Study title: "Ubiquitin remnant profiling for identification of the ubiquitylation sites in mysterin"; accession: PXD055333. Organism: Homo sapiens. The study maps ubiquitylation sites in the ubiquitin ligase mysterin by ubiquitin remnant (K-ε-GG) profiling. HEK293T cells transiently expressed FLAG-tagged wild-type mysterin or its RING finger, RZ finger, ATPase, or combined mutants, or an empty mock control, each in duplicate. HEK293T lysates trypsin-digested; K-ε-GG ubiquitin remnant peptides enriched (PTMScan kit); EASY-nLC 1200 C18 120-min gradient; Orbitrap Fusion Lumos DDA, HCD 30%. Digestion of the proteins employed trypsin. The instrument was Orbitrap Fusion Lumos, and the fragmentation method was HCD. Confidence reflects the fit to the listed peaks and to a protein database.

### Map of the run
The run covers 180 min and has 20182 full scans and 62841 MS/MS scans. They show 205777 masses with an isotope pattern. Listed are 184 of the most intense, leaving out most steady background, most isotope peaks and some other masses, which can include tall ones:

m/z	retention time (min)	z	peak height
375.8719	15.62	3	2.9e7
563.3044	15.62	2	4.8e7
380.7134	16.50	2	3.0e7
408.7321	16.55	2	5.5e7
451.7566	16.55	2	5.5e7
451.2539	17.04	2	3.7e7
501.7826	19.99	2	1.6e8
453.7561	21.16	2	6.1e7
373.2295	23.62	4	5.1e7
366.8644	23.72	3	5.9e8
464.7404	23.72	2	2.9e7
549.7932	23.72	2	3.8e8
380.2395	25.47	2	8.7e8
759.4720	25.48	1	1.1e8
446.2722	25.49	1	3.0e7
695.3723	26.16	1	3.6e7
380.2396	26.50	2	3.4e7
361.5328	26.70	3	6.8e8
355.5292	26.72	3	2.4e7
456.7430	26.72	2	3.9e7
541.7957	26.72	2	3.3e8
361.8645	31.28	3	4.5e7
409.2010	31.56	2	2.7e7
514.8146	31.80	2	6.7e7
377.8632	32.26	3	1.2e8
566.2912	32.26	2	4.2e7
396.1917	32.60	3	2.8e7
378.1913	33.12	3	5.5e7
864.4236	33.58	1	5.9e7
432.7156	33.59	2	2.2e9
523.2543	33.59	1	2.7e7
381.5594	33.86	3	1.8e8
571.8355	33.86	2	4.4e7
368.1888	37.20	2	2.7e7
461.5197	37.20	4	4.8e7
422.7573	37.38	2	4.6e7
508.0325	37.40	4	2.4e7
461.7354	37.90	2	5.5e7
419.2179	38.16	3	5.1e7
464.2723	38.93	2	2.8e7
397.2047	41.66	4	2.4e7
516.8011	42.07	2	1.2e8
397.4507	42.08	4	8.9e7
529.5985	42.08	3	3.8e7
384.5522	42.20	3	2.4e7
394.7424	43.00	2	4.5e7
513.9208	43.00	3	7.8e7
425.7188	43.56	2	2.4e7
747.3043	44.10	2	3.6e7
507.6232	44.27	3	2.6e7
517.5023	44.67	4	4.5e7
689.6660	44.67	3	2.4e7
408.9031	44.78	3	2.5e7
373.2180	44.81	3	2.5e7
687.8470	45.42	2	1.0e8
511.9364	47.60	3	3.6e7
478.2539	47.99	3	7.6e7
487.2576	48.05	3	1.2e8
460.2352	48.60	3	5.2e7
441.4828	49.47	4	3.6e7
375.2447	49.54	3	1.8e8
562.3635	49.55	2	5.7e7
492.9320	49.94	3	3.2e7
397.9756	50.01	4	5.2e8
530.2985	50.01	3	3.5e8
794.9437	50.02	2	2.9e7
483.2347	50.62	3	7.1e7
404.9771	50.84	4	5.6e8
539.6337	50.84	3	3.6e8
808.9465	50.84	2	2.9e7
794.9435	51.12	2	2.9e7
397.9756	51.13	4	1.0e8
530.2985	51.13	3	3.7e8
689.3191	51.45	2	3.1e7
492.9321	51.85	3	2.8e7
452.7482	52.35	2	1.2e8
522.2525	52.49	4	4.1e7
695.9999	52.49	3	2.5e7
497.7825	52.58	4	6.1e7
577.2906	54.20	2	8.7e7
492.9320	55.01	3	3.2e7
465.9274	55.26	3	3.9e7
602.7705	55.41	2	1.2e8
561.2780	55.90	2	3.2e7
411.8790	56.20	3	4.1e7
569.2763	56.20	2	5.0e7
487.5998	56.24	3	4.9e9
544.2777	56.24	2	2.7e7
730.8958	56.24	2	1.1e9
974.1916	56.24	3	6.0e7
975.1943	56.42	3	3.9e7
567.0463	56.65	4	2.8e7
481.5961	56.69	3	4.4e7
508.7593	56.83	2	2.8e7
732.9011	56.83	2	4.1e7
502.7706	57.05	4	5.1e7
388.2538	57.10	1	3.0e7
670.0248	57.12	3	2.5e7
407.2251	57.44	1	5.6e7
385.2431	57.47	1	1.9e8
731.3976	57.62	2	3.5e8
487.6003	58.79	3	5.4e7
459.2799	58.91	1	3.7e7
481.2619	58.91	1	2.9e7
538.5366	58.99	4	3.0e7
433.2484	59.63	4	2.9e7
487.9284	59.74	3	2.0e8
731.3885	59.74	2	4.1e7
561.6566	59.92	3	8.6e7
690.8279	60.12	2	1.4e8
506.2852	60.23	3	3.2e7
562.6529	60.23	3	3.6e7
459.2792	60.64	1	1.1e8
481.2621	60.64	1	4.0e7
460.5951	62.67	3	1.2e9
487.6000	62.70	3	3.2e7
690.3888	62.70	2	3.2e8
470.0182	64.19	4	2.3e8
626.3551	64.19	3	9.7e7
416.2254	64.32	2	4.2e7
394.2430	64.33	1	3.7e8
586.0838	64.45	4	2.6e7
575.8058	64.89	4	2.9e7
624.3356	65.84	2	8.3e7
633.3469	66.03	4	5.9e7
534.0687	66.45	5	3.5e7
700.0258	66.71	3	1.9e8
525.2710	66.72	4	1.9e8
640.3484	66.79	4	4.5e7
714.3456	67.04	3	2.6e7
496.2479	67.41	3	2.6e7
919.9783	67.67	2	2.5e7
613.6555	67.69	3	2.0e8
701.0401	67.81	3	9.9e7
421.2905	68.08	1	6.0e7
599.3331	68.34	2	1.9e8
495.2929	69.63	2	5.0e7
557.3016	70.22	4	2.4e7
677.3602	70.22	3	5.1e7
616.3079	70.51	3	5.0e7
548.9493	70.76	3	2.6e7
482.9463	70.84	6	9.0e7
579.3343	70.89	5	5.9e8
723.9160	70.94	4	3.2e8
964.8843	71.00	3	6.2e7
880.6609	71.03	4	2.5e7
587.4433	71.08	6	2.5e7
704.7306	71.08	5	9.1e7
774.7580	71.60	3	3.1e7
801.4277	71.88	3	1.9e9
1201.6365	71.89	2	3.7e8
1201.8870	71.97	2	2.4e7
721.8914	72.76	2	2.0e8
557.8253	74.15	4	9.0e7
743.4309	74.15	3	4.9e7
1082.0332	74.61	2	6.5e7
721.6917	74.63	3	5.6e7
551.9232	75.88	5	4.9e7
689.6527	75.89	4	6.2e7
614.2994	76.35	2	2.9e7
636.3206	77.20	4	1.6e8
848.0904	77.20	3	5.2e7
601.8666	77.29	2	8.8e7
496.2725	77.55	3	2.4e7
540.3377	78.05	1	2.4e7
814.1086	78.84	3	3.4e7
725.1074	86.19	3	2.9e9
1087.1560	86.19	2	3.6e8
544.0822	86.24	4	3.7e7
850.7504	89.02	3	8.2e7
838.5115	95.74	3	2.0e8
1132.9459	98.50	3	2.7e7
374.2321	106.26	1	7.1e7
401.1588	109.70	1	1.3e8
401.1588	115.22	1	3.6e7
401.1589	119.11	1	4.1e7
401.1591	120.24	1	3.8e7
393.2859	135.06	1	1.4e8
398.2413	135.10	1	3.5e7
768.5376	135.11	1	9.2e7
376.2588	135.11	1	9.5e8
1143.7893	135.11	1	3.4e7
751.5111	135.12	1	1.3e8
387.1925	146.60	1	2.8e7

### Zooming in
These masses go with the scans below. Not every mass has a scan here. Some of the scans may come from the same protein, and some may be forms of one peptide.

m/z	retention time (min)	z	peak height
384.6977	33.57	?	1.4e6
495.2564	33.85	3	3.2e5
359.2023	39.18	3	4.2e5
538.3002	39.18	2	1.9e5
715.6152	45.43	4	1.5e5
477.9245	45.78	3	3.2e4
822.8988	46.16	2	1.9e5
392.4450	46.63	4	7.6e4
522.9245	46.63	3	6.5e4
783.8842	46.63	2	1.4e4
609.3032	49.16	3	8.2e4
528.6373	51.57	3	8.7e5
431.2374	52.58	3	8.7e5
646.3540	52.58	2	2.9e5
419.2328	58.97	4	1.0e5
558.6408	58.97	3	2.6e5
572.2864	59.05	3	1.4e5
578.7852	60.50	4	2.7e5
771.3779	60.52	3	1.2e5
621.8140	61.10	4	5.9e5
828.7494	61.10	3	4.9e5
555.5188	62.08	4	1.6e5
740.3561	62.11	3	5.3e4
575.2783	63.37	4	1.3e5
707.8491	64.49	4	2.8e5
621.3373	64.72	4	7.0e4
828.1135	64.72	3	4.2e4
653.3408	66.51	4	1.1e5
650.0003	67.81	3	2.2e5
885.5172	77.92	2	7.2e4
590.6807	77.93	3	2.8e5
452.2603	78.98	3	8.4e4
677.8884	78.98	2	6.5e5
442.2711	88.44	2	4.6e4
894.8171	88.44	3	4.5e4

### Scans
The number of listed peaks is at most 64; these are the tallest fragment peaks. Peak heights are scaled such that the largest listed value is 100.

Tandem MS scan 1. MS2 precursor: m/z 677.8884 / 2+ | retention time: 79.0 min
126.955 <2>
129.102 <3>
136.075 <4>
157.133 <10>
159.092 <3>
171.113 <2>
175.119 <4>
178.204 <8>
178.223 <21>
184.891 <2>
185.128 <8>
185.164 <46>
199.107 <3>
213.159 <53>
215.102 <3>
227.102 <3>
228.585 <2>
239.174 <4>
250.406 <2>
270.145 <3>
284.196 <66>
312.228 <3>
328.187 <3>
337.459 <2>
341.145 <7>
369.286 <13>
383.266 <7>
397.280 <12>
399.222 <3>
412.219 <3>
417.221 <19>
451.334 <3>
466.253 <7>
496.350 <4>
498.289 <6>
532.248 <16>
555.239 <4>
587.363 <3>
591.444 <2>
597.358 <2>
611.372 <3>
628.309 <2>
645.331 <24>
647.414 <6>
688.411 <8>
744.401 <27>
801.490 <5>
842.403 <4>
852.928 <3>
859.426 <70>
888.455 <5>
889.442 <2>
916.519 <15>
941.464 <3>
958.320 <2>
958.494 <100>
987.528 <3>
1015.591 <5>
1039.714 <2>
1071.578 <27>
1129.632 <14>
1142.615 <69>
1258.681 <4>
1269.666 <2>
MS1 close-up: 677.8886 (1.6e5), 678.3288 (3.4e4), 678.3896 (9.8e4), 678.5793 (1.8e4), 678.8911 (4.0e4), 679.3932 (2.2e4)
Peak identities:
175.119  y1
417.221  y3
532.248  y4
645.331  y5
744.401  y6
859.426  y7
958.494  y8
1071.578  y9
1142.615  y10
213.159  b2
284.196  b3
397.280  b4
496.350  b5
611.372  b6
628.309  y5-NH3
842.403  y7-NH3
941.464  y8-NH3
185.164  a2
369.286  a4
157.133  internal AI-CO
171.113  internal VA
185.128  internal AI
215.102  internal VD
328.187  internal IVD
383.266  internal VAIV
399.222  internal AIVD
Best hit: LVAIVDVIDQNR, 99%
From: Large ribosomal subunit protein eL14 (RPL14, P50914)

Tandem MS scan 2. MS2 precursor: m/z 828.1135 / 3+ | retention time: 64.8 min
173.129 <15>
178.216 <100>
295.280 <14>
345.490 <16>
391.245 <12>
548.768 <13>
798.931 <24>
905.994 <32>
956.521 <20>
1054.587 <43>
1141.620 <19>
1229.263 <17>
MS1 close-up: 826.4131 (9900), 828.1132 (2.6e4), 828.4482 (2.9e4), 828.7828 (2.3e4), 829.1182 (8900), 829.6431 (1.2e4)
Peak identities:
798.931  y14^2
905.994  y16^2
1054.587  y19^2
1141.620  b12
173.129  a2
Best hit: SLSSPTVTLSAPLEGAK(+114.04)DSPVRR, 60%; or another sequence or form, 40%
From: E3 ubiquitin-protein ligase NEDD4-like (NEDD4L, Q96PU5), if the peptide is right

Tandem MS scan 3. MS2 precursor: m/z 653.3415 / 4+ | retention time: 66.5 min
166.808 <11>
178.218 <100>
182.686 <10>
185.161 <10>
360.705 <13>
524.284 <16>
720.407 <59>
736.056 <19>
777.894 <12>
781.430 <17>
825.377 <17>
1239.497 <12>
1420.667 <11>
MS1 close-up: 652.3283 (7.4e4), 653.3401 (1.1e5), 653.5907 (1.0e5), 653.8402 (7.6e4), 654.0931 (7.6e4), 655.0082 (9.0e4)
Peak identities:
720.407  y6
360.705  y6^2
781.430  y12^2
825.377  b13^2
Best hit: YKDGTELELK(+114.04)ENDIKPLTSFR, 35%; or YKDGTELELKENDIK(+114.04)PLTSFR, 15%; or YK(+114.04)DGTELELKENDIKPLTSFR, 10%; or another sequence or form, 40%
The site of the modification is ambiguous.
From: Delta(14)-sterol reductase LBR (LBR, Q14739), if the peptide is right

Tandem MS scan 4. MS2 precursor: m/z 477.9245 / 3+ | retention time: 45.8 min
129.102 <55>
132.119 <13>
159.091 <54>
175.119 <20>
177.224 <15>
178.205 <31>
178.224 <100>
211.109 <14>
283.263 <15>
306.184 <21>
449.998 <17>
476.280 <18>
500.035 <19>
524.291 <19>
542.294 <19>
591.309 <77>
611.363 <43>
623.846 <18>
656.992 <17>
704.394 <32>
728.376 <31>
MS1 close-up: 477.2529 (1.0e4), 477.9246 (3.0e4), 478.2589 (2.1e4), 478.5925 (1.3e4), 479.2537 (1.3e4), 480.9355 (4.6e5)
Peak identities:
476.280  y3
591.309  y4
704.394  y5
542.294  b5
728.376  b6
129.102  y1-H2O
159.091  immonium W
Best hit: KGNLEWLDK(+114.04)SK, 85%; or another sequence or form, 15%
From: Vacuolar protein-sorting-associated protein 25 (VPS25, Q9BRG1)

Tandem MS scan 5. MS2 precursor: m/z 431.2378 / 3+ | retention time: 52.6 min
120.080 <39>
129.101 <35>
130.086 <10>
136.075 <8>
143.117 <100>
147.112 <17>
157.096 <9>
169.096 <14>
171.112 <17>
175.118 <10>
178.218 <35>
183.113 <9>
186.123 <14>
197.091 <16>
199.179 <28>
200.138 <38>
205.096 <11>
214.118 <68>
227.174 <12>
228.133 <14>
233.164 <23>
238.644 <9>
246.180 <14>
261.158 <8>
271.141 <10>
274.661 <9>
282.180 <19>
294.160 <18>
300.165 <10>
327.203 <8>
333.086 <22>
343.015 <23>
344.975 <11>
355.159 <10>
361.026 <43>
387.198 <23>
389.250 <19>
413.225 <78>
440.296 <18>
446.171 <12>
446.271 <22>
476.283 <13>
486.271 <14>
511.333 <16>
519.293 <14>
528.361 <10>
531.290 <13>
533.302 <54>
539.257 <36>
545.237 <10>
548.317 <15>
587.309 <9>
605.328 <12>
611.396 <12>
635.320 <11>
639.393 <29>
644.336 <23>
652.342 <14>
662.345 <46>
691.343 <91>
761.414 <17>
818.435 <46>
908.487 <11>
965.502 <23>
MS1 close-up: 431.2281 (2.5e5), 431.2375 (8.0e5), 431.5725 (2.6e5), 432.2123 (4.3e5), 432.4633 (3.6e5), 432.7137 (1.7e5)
Peak identities:
147.112  y1
389.250  y2
446.271  y3
533.302  y4
662.345  y5
761.414  y6
818.435  y7
965.502  y8
214.118  b2
327.203  b3
531.290  b5
129.101  y1-H2O
130.086  y1-NH3
644.336  y5-H2O
197.091  b2-NH3
186.123  a2
387.198  internal SGK(+114.04)
120.080  immonium F
Best hit: VNIFGVESGK(+114.04)K, 99%
From: Superkiller complex protein 8 (SKIC8, Q9GZS3)

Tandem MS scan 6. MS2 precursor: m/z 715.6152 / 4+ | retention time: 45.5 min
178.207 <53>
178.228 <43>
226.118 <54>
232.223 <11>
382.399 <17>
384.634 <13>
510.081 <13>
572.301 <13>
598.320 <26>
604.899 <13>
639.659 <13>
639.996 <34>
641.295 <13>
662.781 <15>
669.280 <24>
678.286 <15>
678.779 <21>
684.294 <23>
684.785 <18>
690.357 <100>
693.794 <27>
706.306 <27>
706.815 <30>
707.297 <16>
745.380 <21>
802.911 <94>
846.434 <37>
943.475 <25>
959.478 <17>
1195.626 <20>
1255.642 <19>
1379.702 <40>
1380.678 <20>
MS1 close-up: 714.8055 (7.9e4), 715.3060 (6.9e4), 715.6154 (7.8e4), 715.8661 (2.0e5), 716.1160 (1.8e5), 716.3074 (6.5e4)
Peak identities:
1195.626  y10
598.320  y10^2
1379.702  y12
690.357  y12^2
802.911  y14^2
846.434  y15^2
639.659  y17^3
943.475  b8
1255.642  b11
745.380  y13-H2O^2
226.118  internal PQ
572.301  internal K(+114.04)DTL
Best hit: AVK(+114.04)DTLSNPQSPQPSPYNSPKPQHK, 60%; or another sequence or form, 40%
From: E3 ubiquitin-protein ligase NEDD4-like (NEDD4L, Q96PU5), if the peptide is right

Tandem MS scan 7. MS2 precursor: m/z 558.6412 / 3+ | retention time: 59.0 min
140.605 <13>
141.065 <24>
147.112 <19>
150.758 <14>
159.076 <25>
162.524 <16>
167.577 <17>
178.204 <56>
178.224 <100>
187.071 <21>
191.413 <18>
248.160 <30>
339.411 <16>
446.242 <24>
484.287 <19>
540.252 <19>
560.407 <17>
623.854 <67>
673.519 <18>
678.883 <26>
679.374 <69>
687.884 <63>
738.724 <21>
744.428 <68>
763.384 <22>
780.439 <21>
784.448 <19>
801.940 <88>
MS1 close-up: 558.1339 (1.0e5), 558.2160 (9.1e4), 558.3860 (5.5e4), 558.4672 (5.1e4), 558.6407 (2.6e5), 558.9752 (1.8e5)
Peak identities:
147.112  y1
248.160  y2
763.384  y7
446.242  y8^2
623.854  y10^2
687.884  y11^2
744.428  y12^2
801.940  y13^2
187.071  b2
678.883  y11-H2O^2
679.374  y11-NH3^2
159.076  a2
484.287  internal LQK(+114.04)
Best hit: ADLQK(+114.04)LKDELASTK, 95%
From: B-cell receptor-associated protein 31 (BCAP31, P51572)

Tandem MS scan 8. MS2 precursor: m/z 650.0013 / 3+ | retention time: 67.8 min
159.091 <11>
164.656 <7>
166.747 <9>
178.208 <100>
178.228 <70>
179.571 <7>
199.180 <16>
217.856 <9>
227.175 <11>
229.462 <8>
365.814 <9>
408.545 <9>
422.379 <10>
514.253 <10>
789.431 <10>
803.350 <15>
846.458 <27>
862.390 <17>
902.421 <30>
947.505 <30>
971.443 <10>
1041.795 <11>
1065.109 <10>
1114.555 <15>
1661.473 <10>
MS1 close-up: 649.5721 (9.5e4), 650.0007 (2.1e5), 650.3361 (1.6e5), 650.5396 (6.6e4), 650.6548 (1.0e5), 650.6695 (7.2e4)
Peak identities:
789.431  y7
846.458  y8
947.505  y9
803.350  b6
902.421  b7
Best hit: K(+114.04)ENSETVVTGSLDDLVK, 90%
From: Superkiller complex protein 8 (SKIC8, Q9GZS3)

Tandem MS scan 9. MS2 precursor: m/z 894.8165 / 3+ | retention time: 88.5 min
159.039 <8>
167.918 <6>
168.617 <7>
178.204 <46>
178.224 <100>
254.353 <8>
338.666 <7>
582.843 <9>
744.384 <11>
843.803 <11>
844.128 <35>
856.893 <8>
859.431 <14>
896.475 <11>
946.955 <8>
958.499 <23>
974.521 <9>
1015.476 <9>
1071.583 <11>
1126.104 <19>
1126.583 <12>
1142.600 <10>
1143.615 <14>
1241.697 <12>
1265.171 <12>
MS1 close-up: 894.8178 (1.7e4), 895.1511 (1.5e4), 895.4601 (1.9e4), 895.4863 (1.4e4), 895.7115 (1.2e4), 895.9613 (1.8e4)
Against scan 1, the neutral mass is about 1327.67 Da heavier. The peaks in common include that scan's y7, y8 and y9.
Peak identities:
859.431  y7
958.499  y8
1071.583  y9
1241.697  y11
Best hit: VAYVSFGPHAGK(+114.04)LVAIVDVIDQNR, 60%; or another sequence or form, 40%
From: Large ribosomal subunit protein eL14 (RPL14, P50914), if the peptide is right

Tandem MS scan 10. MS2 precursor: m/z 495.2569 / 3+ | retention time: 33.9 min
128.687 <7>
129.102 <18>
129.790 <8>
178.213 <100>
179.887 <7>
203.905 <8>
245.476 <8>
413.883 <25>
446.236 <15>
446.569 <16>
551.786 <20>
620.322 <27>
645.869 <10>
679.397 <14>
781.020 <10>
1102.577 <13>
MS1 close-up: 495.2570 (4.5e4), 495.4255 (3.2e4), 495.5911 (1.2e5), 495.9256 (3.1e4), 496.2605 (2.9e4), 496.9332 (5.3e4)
Peak identities:
679.397  y4
1102.577  y8
551.786  y8^2
620.322  y9^2
413.883  y9^3
446.236  y10^3
446.569  y10^3 isotope
Best hit: FPHSAHQK(+114.04)YVR, 90%
From: Large ribosomal subunit protein eL14 (RPL14, P50914)

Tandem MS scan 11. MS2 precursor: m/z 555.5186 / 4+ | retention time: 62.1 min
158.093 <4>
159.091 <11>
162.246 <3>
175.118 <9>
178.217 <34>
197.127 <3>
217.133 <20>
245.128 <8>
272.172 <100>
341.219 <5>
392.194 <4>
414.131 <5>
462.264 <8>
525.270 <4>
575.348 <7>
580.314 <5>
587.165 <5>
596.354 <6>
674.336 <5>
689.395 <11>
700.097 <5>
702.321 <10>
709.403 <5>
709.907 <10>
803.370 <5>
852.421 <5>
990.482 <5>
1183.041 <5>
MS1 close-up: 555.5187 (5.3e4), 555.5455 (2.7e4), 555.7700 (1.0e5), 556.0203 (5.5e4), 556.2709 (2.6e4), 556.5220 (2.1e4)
Peak identities:
175.118  y1
272.172  y2
702.321  y5
803.370  y6
245.128  b2
392.194  b3
852.421  b13^2
158.093  y1-NH3
217.133  a2
159.091  immonium W
Best hit: PFFIDHNTK(+114.04)TTTWEDPR, 90%
From: E3 ubiquitin-protein ligase NEDD4-like (NEDD4L, Q96PU5) (or a close relative)

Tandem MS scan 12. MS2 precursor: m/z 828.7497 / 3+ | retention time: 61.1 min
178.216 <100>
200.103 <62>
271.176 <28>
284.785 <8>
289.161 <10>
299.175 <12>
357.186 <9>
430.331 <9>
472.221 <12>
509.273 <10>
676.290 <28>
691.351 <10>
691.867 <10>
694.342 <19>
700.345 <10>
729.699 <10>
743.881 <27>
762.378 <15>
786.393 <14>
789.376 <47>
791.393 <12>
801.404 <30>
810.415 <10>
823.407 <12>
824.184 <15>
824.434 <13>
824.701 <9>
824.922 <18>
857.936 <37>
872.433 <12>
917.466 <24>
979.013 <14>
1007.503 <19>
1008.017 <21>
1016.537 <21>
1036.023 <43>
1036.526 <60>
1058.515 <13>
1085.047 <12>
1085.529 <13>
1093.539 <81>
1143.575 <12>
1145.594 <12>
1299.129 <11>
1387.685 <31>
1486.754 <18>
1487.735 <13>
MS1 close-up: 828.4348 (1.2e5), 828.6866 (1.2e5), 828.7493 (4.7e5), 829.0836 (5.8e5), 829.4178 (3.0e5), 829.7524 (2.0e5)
Peak identities:
289.161  y2
676.290  y5
789.376  y6
917.466  y7
1016.537  y8
1145.594  y9
1387.685  y12
694.342  y12^2
1486.754  y13
743.881  y13^2
801.404  y14^2
857.936  y15^2
979.013  y16^2
1007.503  y17^2
1036.023  y18^2
1093.539  y19^2
200.103  b3
299.175  b4
271.176  a4
357.186  internal GGK(+114.04)
1036.526  y18^2 isotope
Best hit: GAAVDGGK(+114.04)LDVGNAEVKLEEENR, 99%
From: B-cell receptor-associated protein 31 (BCAP31, P51572)

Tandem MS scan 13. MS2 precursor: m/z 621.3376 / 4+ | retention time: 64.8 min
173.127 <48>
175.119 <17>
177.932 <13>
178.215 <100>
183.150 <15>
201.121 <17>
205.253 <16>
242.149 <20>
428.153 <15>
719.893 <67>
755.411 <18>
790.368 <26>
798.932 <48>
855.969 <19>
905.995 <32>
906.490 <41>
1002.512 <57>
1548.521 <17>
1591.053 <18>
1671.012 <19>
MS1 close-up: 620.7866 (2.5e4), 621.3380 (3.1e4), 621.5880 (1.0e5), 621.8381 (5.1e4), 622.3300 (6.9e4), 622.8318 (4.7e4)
Peak identities:
175.119  y1
719.893  y12^2
755.411  y13^2
798.932  y14^2
905.995  y16^2
201.121  b2
173.127  a2
906.490  y16^2 isotope
Best hit: SLSSPTVTLSAPLEGAK(+114.04)DSPVRR, 90%
From: E3 ubiquitin-protein ligase NEDD4-like (NEDD4L, Q96PU5)

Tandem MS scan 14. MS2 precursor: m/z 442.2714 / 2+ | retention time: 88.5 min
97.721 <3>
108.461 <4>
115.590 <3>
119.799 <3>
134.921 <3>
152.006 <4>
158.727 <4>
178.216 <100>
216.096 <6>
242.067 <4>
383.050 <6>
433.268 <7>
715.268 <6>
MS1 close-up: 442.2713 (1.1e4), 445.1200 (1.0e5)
Peak identities: no ion series assigned
Best hit: no confident match

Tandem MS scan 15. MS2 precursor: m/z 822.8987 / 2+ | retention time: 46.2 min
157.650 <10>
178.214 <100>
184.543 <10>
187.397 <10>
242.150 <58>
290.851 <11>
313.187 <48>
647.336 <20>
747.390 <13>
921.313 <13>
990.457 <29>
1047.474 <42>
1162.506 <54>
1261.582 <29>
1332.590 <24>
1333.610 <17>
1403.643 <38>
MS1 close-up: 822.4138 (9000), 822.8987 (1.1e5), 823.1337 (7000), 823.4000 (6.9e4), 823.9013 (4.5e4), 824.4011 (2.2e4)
Peak identities:
647.336  y4
990.457  y7
1047.474  y8
1162.506  y9
1261.582  y10
1403.643  y12
242.150  b2
313.187  b3
Best hit: LQAAVDGPMDK(+114.04)KEE, 50%; or LQAAVDGPMDKK(+114.04)EE, 50%
The site of the modification is ambiguous.
From: B-cell receptor-associated protein 31 (BCAP31, P51572)

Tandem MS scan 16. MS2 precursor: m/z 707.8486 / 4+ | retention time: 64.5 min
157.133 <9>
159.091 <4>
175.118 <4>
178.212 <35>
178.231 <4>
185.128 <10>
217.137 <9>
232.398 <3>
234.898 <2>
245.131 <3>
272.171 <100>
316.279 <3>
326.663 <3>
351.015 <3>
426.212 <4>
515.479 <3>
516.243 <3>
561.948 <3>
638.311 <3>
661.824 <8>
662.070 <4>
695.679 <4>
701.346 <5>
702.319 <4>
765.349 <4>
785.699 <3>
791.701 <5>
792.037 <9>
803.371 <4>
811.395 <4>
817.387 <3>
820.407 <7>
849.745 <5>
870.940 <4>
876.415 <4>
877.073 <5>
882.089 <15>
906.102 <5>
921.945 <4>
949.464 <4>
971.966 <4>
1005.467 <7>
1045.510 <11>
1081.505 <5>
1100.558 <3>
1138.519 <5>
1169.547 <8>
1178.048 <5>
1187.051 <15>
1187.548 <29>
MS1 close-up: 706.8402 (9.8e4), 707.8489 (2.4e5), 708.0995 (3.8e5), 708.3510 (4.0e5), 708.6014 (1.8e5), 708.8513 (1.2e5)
Against scan 11, the neutral mass is about 609.32 Da heavier. The peaks in common include scan 11's y1, y2, y5 and y6.
Peak identities:
175.118  y1
272.171  y2
516.243  y4
702.319  y5
803.371  y6
1005.467  y8
811.395  y19^3
849.745  y20^3
882.089  y21^3
185.128  b2
157.133  a2
426.212  internal PN(+0.98)GR
159.091  immonium W
Best hit: IAPN(+0.98)GRPFFIDHNTK(+114.04)TTTWEDPR, 70%; or IAPNGRPFFIDHN(+0.98)TK(+114.04)TTTWEDPR, 15%; or another sequence or form, 15%
From: E3 ubiquitin-protein ligase NEDD4-like (NEDD4L, Q96PU5)

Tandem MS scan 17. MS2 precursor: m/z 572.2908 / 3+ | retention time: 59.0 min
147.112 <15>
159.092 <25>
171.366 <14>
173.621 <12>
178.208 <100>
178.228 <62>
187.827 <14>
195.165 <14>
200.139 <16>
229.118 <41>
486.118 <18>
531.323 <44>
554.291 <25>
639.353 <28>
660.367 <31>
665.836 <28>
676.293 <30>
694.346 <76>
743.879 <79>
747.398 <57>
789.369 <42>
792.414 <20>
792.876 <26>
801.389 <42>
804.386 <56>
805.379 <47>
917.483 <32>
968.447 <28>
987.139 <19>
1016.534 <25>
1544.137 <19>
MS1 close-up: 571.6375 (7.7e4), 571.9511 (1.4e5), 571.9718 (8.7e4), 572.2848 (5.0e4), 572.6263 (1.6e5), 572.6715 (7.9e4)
Against scan 12, this peptide measures about 769.38 Da lighter. Recurring here: scan 12's y5, y6, y7, y8, y12^2, y13^2 and y14^2.
Peak identities:
676.293  y5
789.369  y6
917.483  y7
1016.534  y8
665.836  y11^2
694.346  y12^2
743.879  y13^2
801.389  y14^2
229.118  b2
792.876  y14-NH3^2
Best hit: LDVGNAEVKLEEENR, 99%
From: B-cell receptor-associated protein 31 (BCAP31, P51572)

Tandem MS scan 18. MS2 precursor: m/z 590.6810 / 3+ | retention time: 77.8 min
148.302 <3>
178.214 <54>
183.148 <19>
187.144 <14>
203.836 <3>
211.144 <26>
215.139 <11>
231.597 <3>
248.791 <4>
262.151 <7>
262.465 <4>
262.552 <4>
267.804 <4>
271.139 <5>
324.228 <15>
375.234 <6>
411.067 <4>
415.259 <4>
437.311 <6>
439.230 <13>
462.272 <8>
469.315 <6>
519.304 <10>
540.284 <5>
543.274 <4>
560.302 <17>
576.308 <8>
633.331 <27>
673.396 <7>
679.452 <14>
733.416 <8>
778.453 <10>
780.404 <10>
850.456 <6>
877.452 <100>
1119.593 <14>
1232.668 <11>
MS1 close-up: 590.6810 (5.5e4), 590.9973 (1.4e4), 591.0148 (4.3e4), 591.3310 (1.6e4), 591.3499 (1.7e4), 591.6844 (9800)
Peak identities:
262.151  y2
375.234  y3
462.272  y4
576.308  y5
633.331  y6
780.404  y7
877.452  y8
439.230  y8^2
1119.593  y9
560.302  y9^2
1232.668  y10
673.396  y11^2
778.453  y13^2
519.304  y13^3
215.139  b2
187.144  a2
183.148  internal PL-CO
211.144  internal PL
324.228  internal PLI
437.311  internal PLIL
469.315  internal ILK(+114.04)
679.452  internal PLILK(+114.04)
Best hit: LTPLILK(+114.04)PFGNSISR, 99%
From: Delta(14)-sterol reductase LBR (LBR, Q14739)

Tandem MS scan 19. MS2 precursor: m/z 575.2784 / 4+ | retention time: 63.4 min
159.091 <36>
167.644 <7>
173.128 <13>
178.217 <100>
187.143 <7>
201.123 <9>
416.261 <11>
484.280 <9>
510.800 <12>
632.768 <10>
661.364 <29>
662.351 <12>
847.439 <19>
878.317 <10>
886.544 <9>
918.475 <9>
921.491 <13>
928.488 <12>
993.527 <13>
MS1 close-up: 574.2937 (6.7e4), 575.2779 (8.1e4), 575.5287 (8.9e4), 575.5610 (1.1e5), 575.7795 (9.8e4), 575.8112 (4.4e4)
Peak identities:
661.364  y5
847.439  y6
918.475  y7
878.317  b8-NH3
632.768  b11-NH3^2
159.091  immonium W
Best hit: QEQAHDDAIWSVAWGTNK(+114.04)K, 55%; or another sequence or form, 45%
From: Superkiller complex protein 8 (SKIC8, Q9GZS3), if the peptide is right

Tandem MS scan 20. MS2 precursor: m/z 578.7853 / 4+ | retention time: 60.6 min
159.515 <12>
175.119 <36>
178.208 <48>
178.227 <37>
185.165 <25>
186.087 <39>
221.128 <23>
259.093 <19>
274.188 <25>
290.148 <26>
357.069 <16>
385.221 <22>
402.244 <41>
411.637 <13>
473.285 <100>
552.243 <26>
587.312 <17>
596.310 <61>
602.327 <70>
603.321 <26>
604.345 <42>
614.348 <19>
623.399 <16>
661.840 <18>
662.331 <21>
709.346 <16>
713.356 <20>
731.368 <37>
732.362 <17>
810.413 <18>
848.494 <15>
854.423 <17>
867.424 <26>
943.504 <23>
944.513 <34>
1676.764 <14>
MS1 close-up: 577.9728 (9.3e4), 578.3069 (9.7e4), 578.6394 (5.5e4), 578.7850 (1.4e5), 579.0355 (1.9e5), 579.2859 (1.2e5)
Peak identities:
175.119  y1
274.188  y2
402.244  y3
473.285  y4
602.327  y5
731.368  y6
604.345  b5
662.331  b10^2
385.221  y3-NH3
713.356  y6-H2O
587.312  b5-NH3
943.504  b7-NH3
259.093  internal EE
Best hit: KTFNIK(+114.04)NDFTEEEEAQVR, 85%; or K(+114.04)TFNIKNDFTEEEEAQVR, 5%
The site of the modification is ambiguous.
From: S-phase kinase-associated protein 1 (SKP1, P63208)

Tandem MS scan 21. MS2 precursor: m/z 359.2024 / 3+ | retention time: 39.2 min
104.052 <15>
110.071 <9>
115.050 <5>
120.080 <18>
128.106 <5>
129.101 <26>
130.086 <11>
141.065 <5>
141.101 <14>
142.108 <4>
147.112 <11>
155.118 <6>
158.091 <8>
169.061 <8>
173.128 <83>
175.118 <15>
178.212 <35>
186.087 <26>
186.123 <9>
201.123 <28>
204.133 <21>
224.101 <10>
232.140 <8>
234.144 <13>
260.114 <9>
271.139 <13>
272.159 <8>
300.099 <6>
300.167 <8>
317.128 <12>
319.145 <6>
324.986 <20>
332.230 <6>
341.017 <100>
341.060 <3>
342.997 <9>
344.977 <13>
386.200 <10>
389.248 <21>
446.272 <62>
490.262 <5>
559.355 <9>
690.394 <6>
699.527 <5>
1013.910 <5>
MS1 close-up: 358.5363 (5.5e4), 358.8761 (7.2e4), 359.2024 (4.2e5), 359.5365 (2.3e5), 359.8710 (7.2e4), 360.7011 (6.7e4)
Peak identities:
147.112  y1
204.133  y2
446.272  y3
559.355  y4
690.394  y5
201.123  b2
272.159  b3
386.200  b4
129.101  y1-H2O
130.086  y1-NH3
186.123  y2-H2O
173.128  a2
317.128  internal ANM
104.052  immonium M
Best hit: TVANMIK(+114.04)GK, 99%
From: S-phase kinase-associated protein 1 (SKP1, P63208)

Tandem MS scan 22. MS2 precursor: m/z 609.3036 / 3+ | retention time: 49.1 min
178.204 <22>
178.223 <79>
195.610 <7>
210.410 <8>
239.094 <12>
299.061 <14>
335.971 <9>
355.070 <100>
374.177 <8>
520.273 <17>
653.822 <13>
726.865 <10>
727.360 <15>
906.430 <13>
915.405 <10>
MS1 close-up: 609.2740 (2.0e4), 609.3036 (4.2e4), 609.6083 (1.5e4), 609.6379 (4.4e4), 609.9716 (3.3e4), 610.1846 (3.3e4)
Peak identities:
520.273  y4
915.405  y7
726.865  y11^2
653.822  b9^2
727.360  y11^2 isotope
Best hit: MK(+114.04)FVYKEEHPFEK, 75%; or MKFVYK(+114.04)EEHPFEK, 15%
The site of the modification is ambiguous.
From: Gamma-aminobutyric acid receptor-associated protein (GABARAP, O95166)

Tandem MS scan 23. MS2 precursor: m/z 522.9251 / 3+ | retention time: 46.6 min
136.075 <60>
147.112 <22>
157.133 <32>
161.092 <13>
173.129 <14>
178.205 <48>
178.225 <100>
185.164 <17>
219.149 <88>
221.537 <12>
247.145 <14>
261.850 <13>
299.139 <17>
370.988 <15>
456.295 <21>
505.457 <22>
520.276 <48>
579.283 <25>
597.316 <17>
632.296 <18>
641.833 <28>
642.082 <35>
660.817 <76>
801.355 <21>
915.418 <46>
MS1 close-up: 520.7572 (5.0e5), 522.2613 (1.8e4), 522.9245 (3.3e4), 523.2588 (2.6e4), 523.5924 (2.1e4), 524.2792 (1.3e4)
Peak identities:
147.112  y1
520.276  y4
915.418  y7
579.283  y8^2
660.817  y9^2
247.145  b2
219.149  a2
136.075  immonium Y
Best hit: FVYK(+114.04)EEHPFEK, 99%
From: Gamma-aminobutyric acid receptor-associated protein (GABARAP, O95166)

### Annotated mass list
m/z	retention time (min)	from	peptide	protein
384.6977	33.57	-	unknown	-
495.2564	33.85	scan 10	FPHSAHQK(+114.04)YVR	RPL14
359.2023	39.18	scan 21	TVANMIK(+114.04)GK	SKP1
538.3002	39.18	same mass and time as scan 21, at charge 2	TVANMIK(+114.04)GK	SKP1
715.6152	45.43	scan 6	AVK(+114.04)DTLSNPQSPQPSPYNSPKPQHK (uncertain)	NEDD4L, if the peptide is right
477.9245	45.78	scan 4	KGNLEWLDK(+114.04)SK	VPS25
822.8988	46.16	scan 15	LQAAVDGPMDK(+114.04)KEE (site uncertain)	BCAP31
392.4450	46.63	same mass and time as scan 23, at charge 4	FVYK(+114.04)EEHPFEK	GABARAP
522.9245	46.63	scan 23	FVYK(+114.04)EEHPFEK	GABARAP
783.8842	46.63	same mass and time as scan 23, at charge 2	FVYK(+114.04)EEHPFEK	GABARAP
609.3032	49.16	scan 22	MK(+114.04)FVYKEEHPFEK (site uncertain)	GABARAP
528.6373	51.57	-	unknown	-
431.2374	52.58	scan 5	VNIFGVESGK(+114.04)K	SKIC8
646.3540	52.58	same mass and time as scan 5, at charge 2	VNIFGVESGK(+114.04)K	SKIC8
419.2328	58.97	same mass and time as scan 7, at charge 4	ADLQK(+114.04)LKDELASTK	BCAP31
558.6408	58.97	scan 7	ADLQK(+114.04)LKDELASTK	BCAP31
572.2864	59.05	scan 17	LDVGNAEVKLEEENR	BCAP31
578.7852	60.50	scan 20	KTFNIK(+114.04)NDFTEEEEAQVR (site uncertain)	SKP1
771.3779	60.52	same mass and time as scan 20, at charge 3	KTFNIK(+114.04)NDFTEEEEAQVR (site uncertain)	SKP1
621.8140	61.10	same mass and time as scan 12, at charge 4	GAAVDGGK(+114.04)LDVGNAEVKLEEENR	BCAP31
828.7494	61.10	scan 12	GAAVDGGK(+114.04)LDVGNAEVKLEEENR	BCAP31
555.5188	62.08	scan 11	PFFIDHNTK(+114.04)TTTWEDPR	NEDD4L (or a close relative)
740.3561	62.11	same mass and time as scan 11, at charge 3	PFFIDHNTK(+114.04)TTTWEDPR	NEDD4L (or a close relative)
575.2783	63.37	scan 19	QEQAHDDAIWSVAWGTNK(+114.04)K (uncertain)	SKIC8, if the peptide is right
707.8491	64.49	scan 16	IAPN(+0.98)GRPFFIDHNTK(+114.04)TTTWEDPR (uncertain)	NEDD4L
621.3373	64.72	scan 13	SLSSPTVTLSAPLEGAK(+114.04)DSPVRR	NEDD4L
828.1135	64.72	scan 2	SLSSPTVTLSAPLEGAK(+114.04)DSPVRR (uncertain)	NEDD4L, if the peptide is right
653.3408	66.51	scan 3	YKDGTELELK(+114.04)ENDIKPLTSFR (only a guess)	LBR, if the peptide is right
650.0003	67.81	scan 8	K(+114.04)ENSETVVTGSLDDLVK	SKIC8
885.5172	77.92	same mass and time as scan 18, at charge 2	LTPLILK(+114.04)PFGNSISR	LBR
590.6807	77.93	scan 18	LTPLILK(+114.04)PFGNSISR	LBR
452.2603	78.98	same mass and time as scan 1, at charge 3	LVAIVDVIDQNR	RPL14
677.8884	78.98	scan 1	LVAIVDVIDQNR	RPL14
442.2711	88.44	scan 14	unknown	-
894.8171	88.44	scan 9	VAYVSFGPHAGK(+114.04)LVAIVDVIDQNR (uncertain)	RPL14, if the peptide is right

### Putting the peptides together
- Scans 1 and 10: 2 peptides of Large ribosomal subunit protein eL14 (RPL14, P50914). These scans cover residues 24-35 and 64-74 of its 215 residues. Scan 9 may belong here too.
- Scans 5 and 8: 2 peptides of Superkiller complex protein 8 (SKIC8, Q9GZS3). These scans cover residues 29-45 and 130-140 of its 305 residues. Scan 19 may belong here too.
- Scans 7, 12, 15 and 17: 4 peptides of B-cell receptor-associated protein 31 (BCAP31, P51572). These scans cover residues 160-182, 186-199 and 233-246 of its 246 residues.
- Scans 11, 13 and 16: 3 peptides of E3 ubiquitin-protein ligase NEDD4-like (NEDD4L, Q96PU5). These scans cover residues 446-468 and 507-529 of its 975 residues. 1 of the peptides could also come from a close relative. Scans 2 and 6 may belong here too.
- Scans 20 and 21: 2 peptides of S-phase kinase-associated protein 1 (SKP1, P63208). These scans cover residues 122-130 and 137-154 of its 163 residues.
- Scans 22 and 23: 2 peptides of Gamma-aminobutyric acid receptor-associated protein (GABARAP, O95166). These scans cover residues 1-13 of its 117 residues.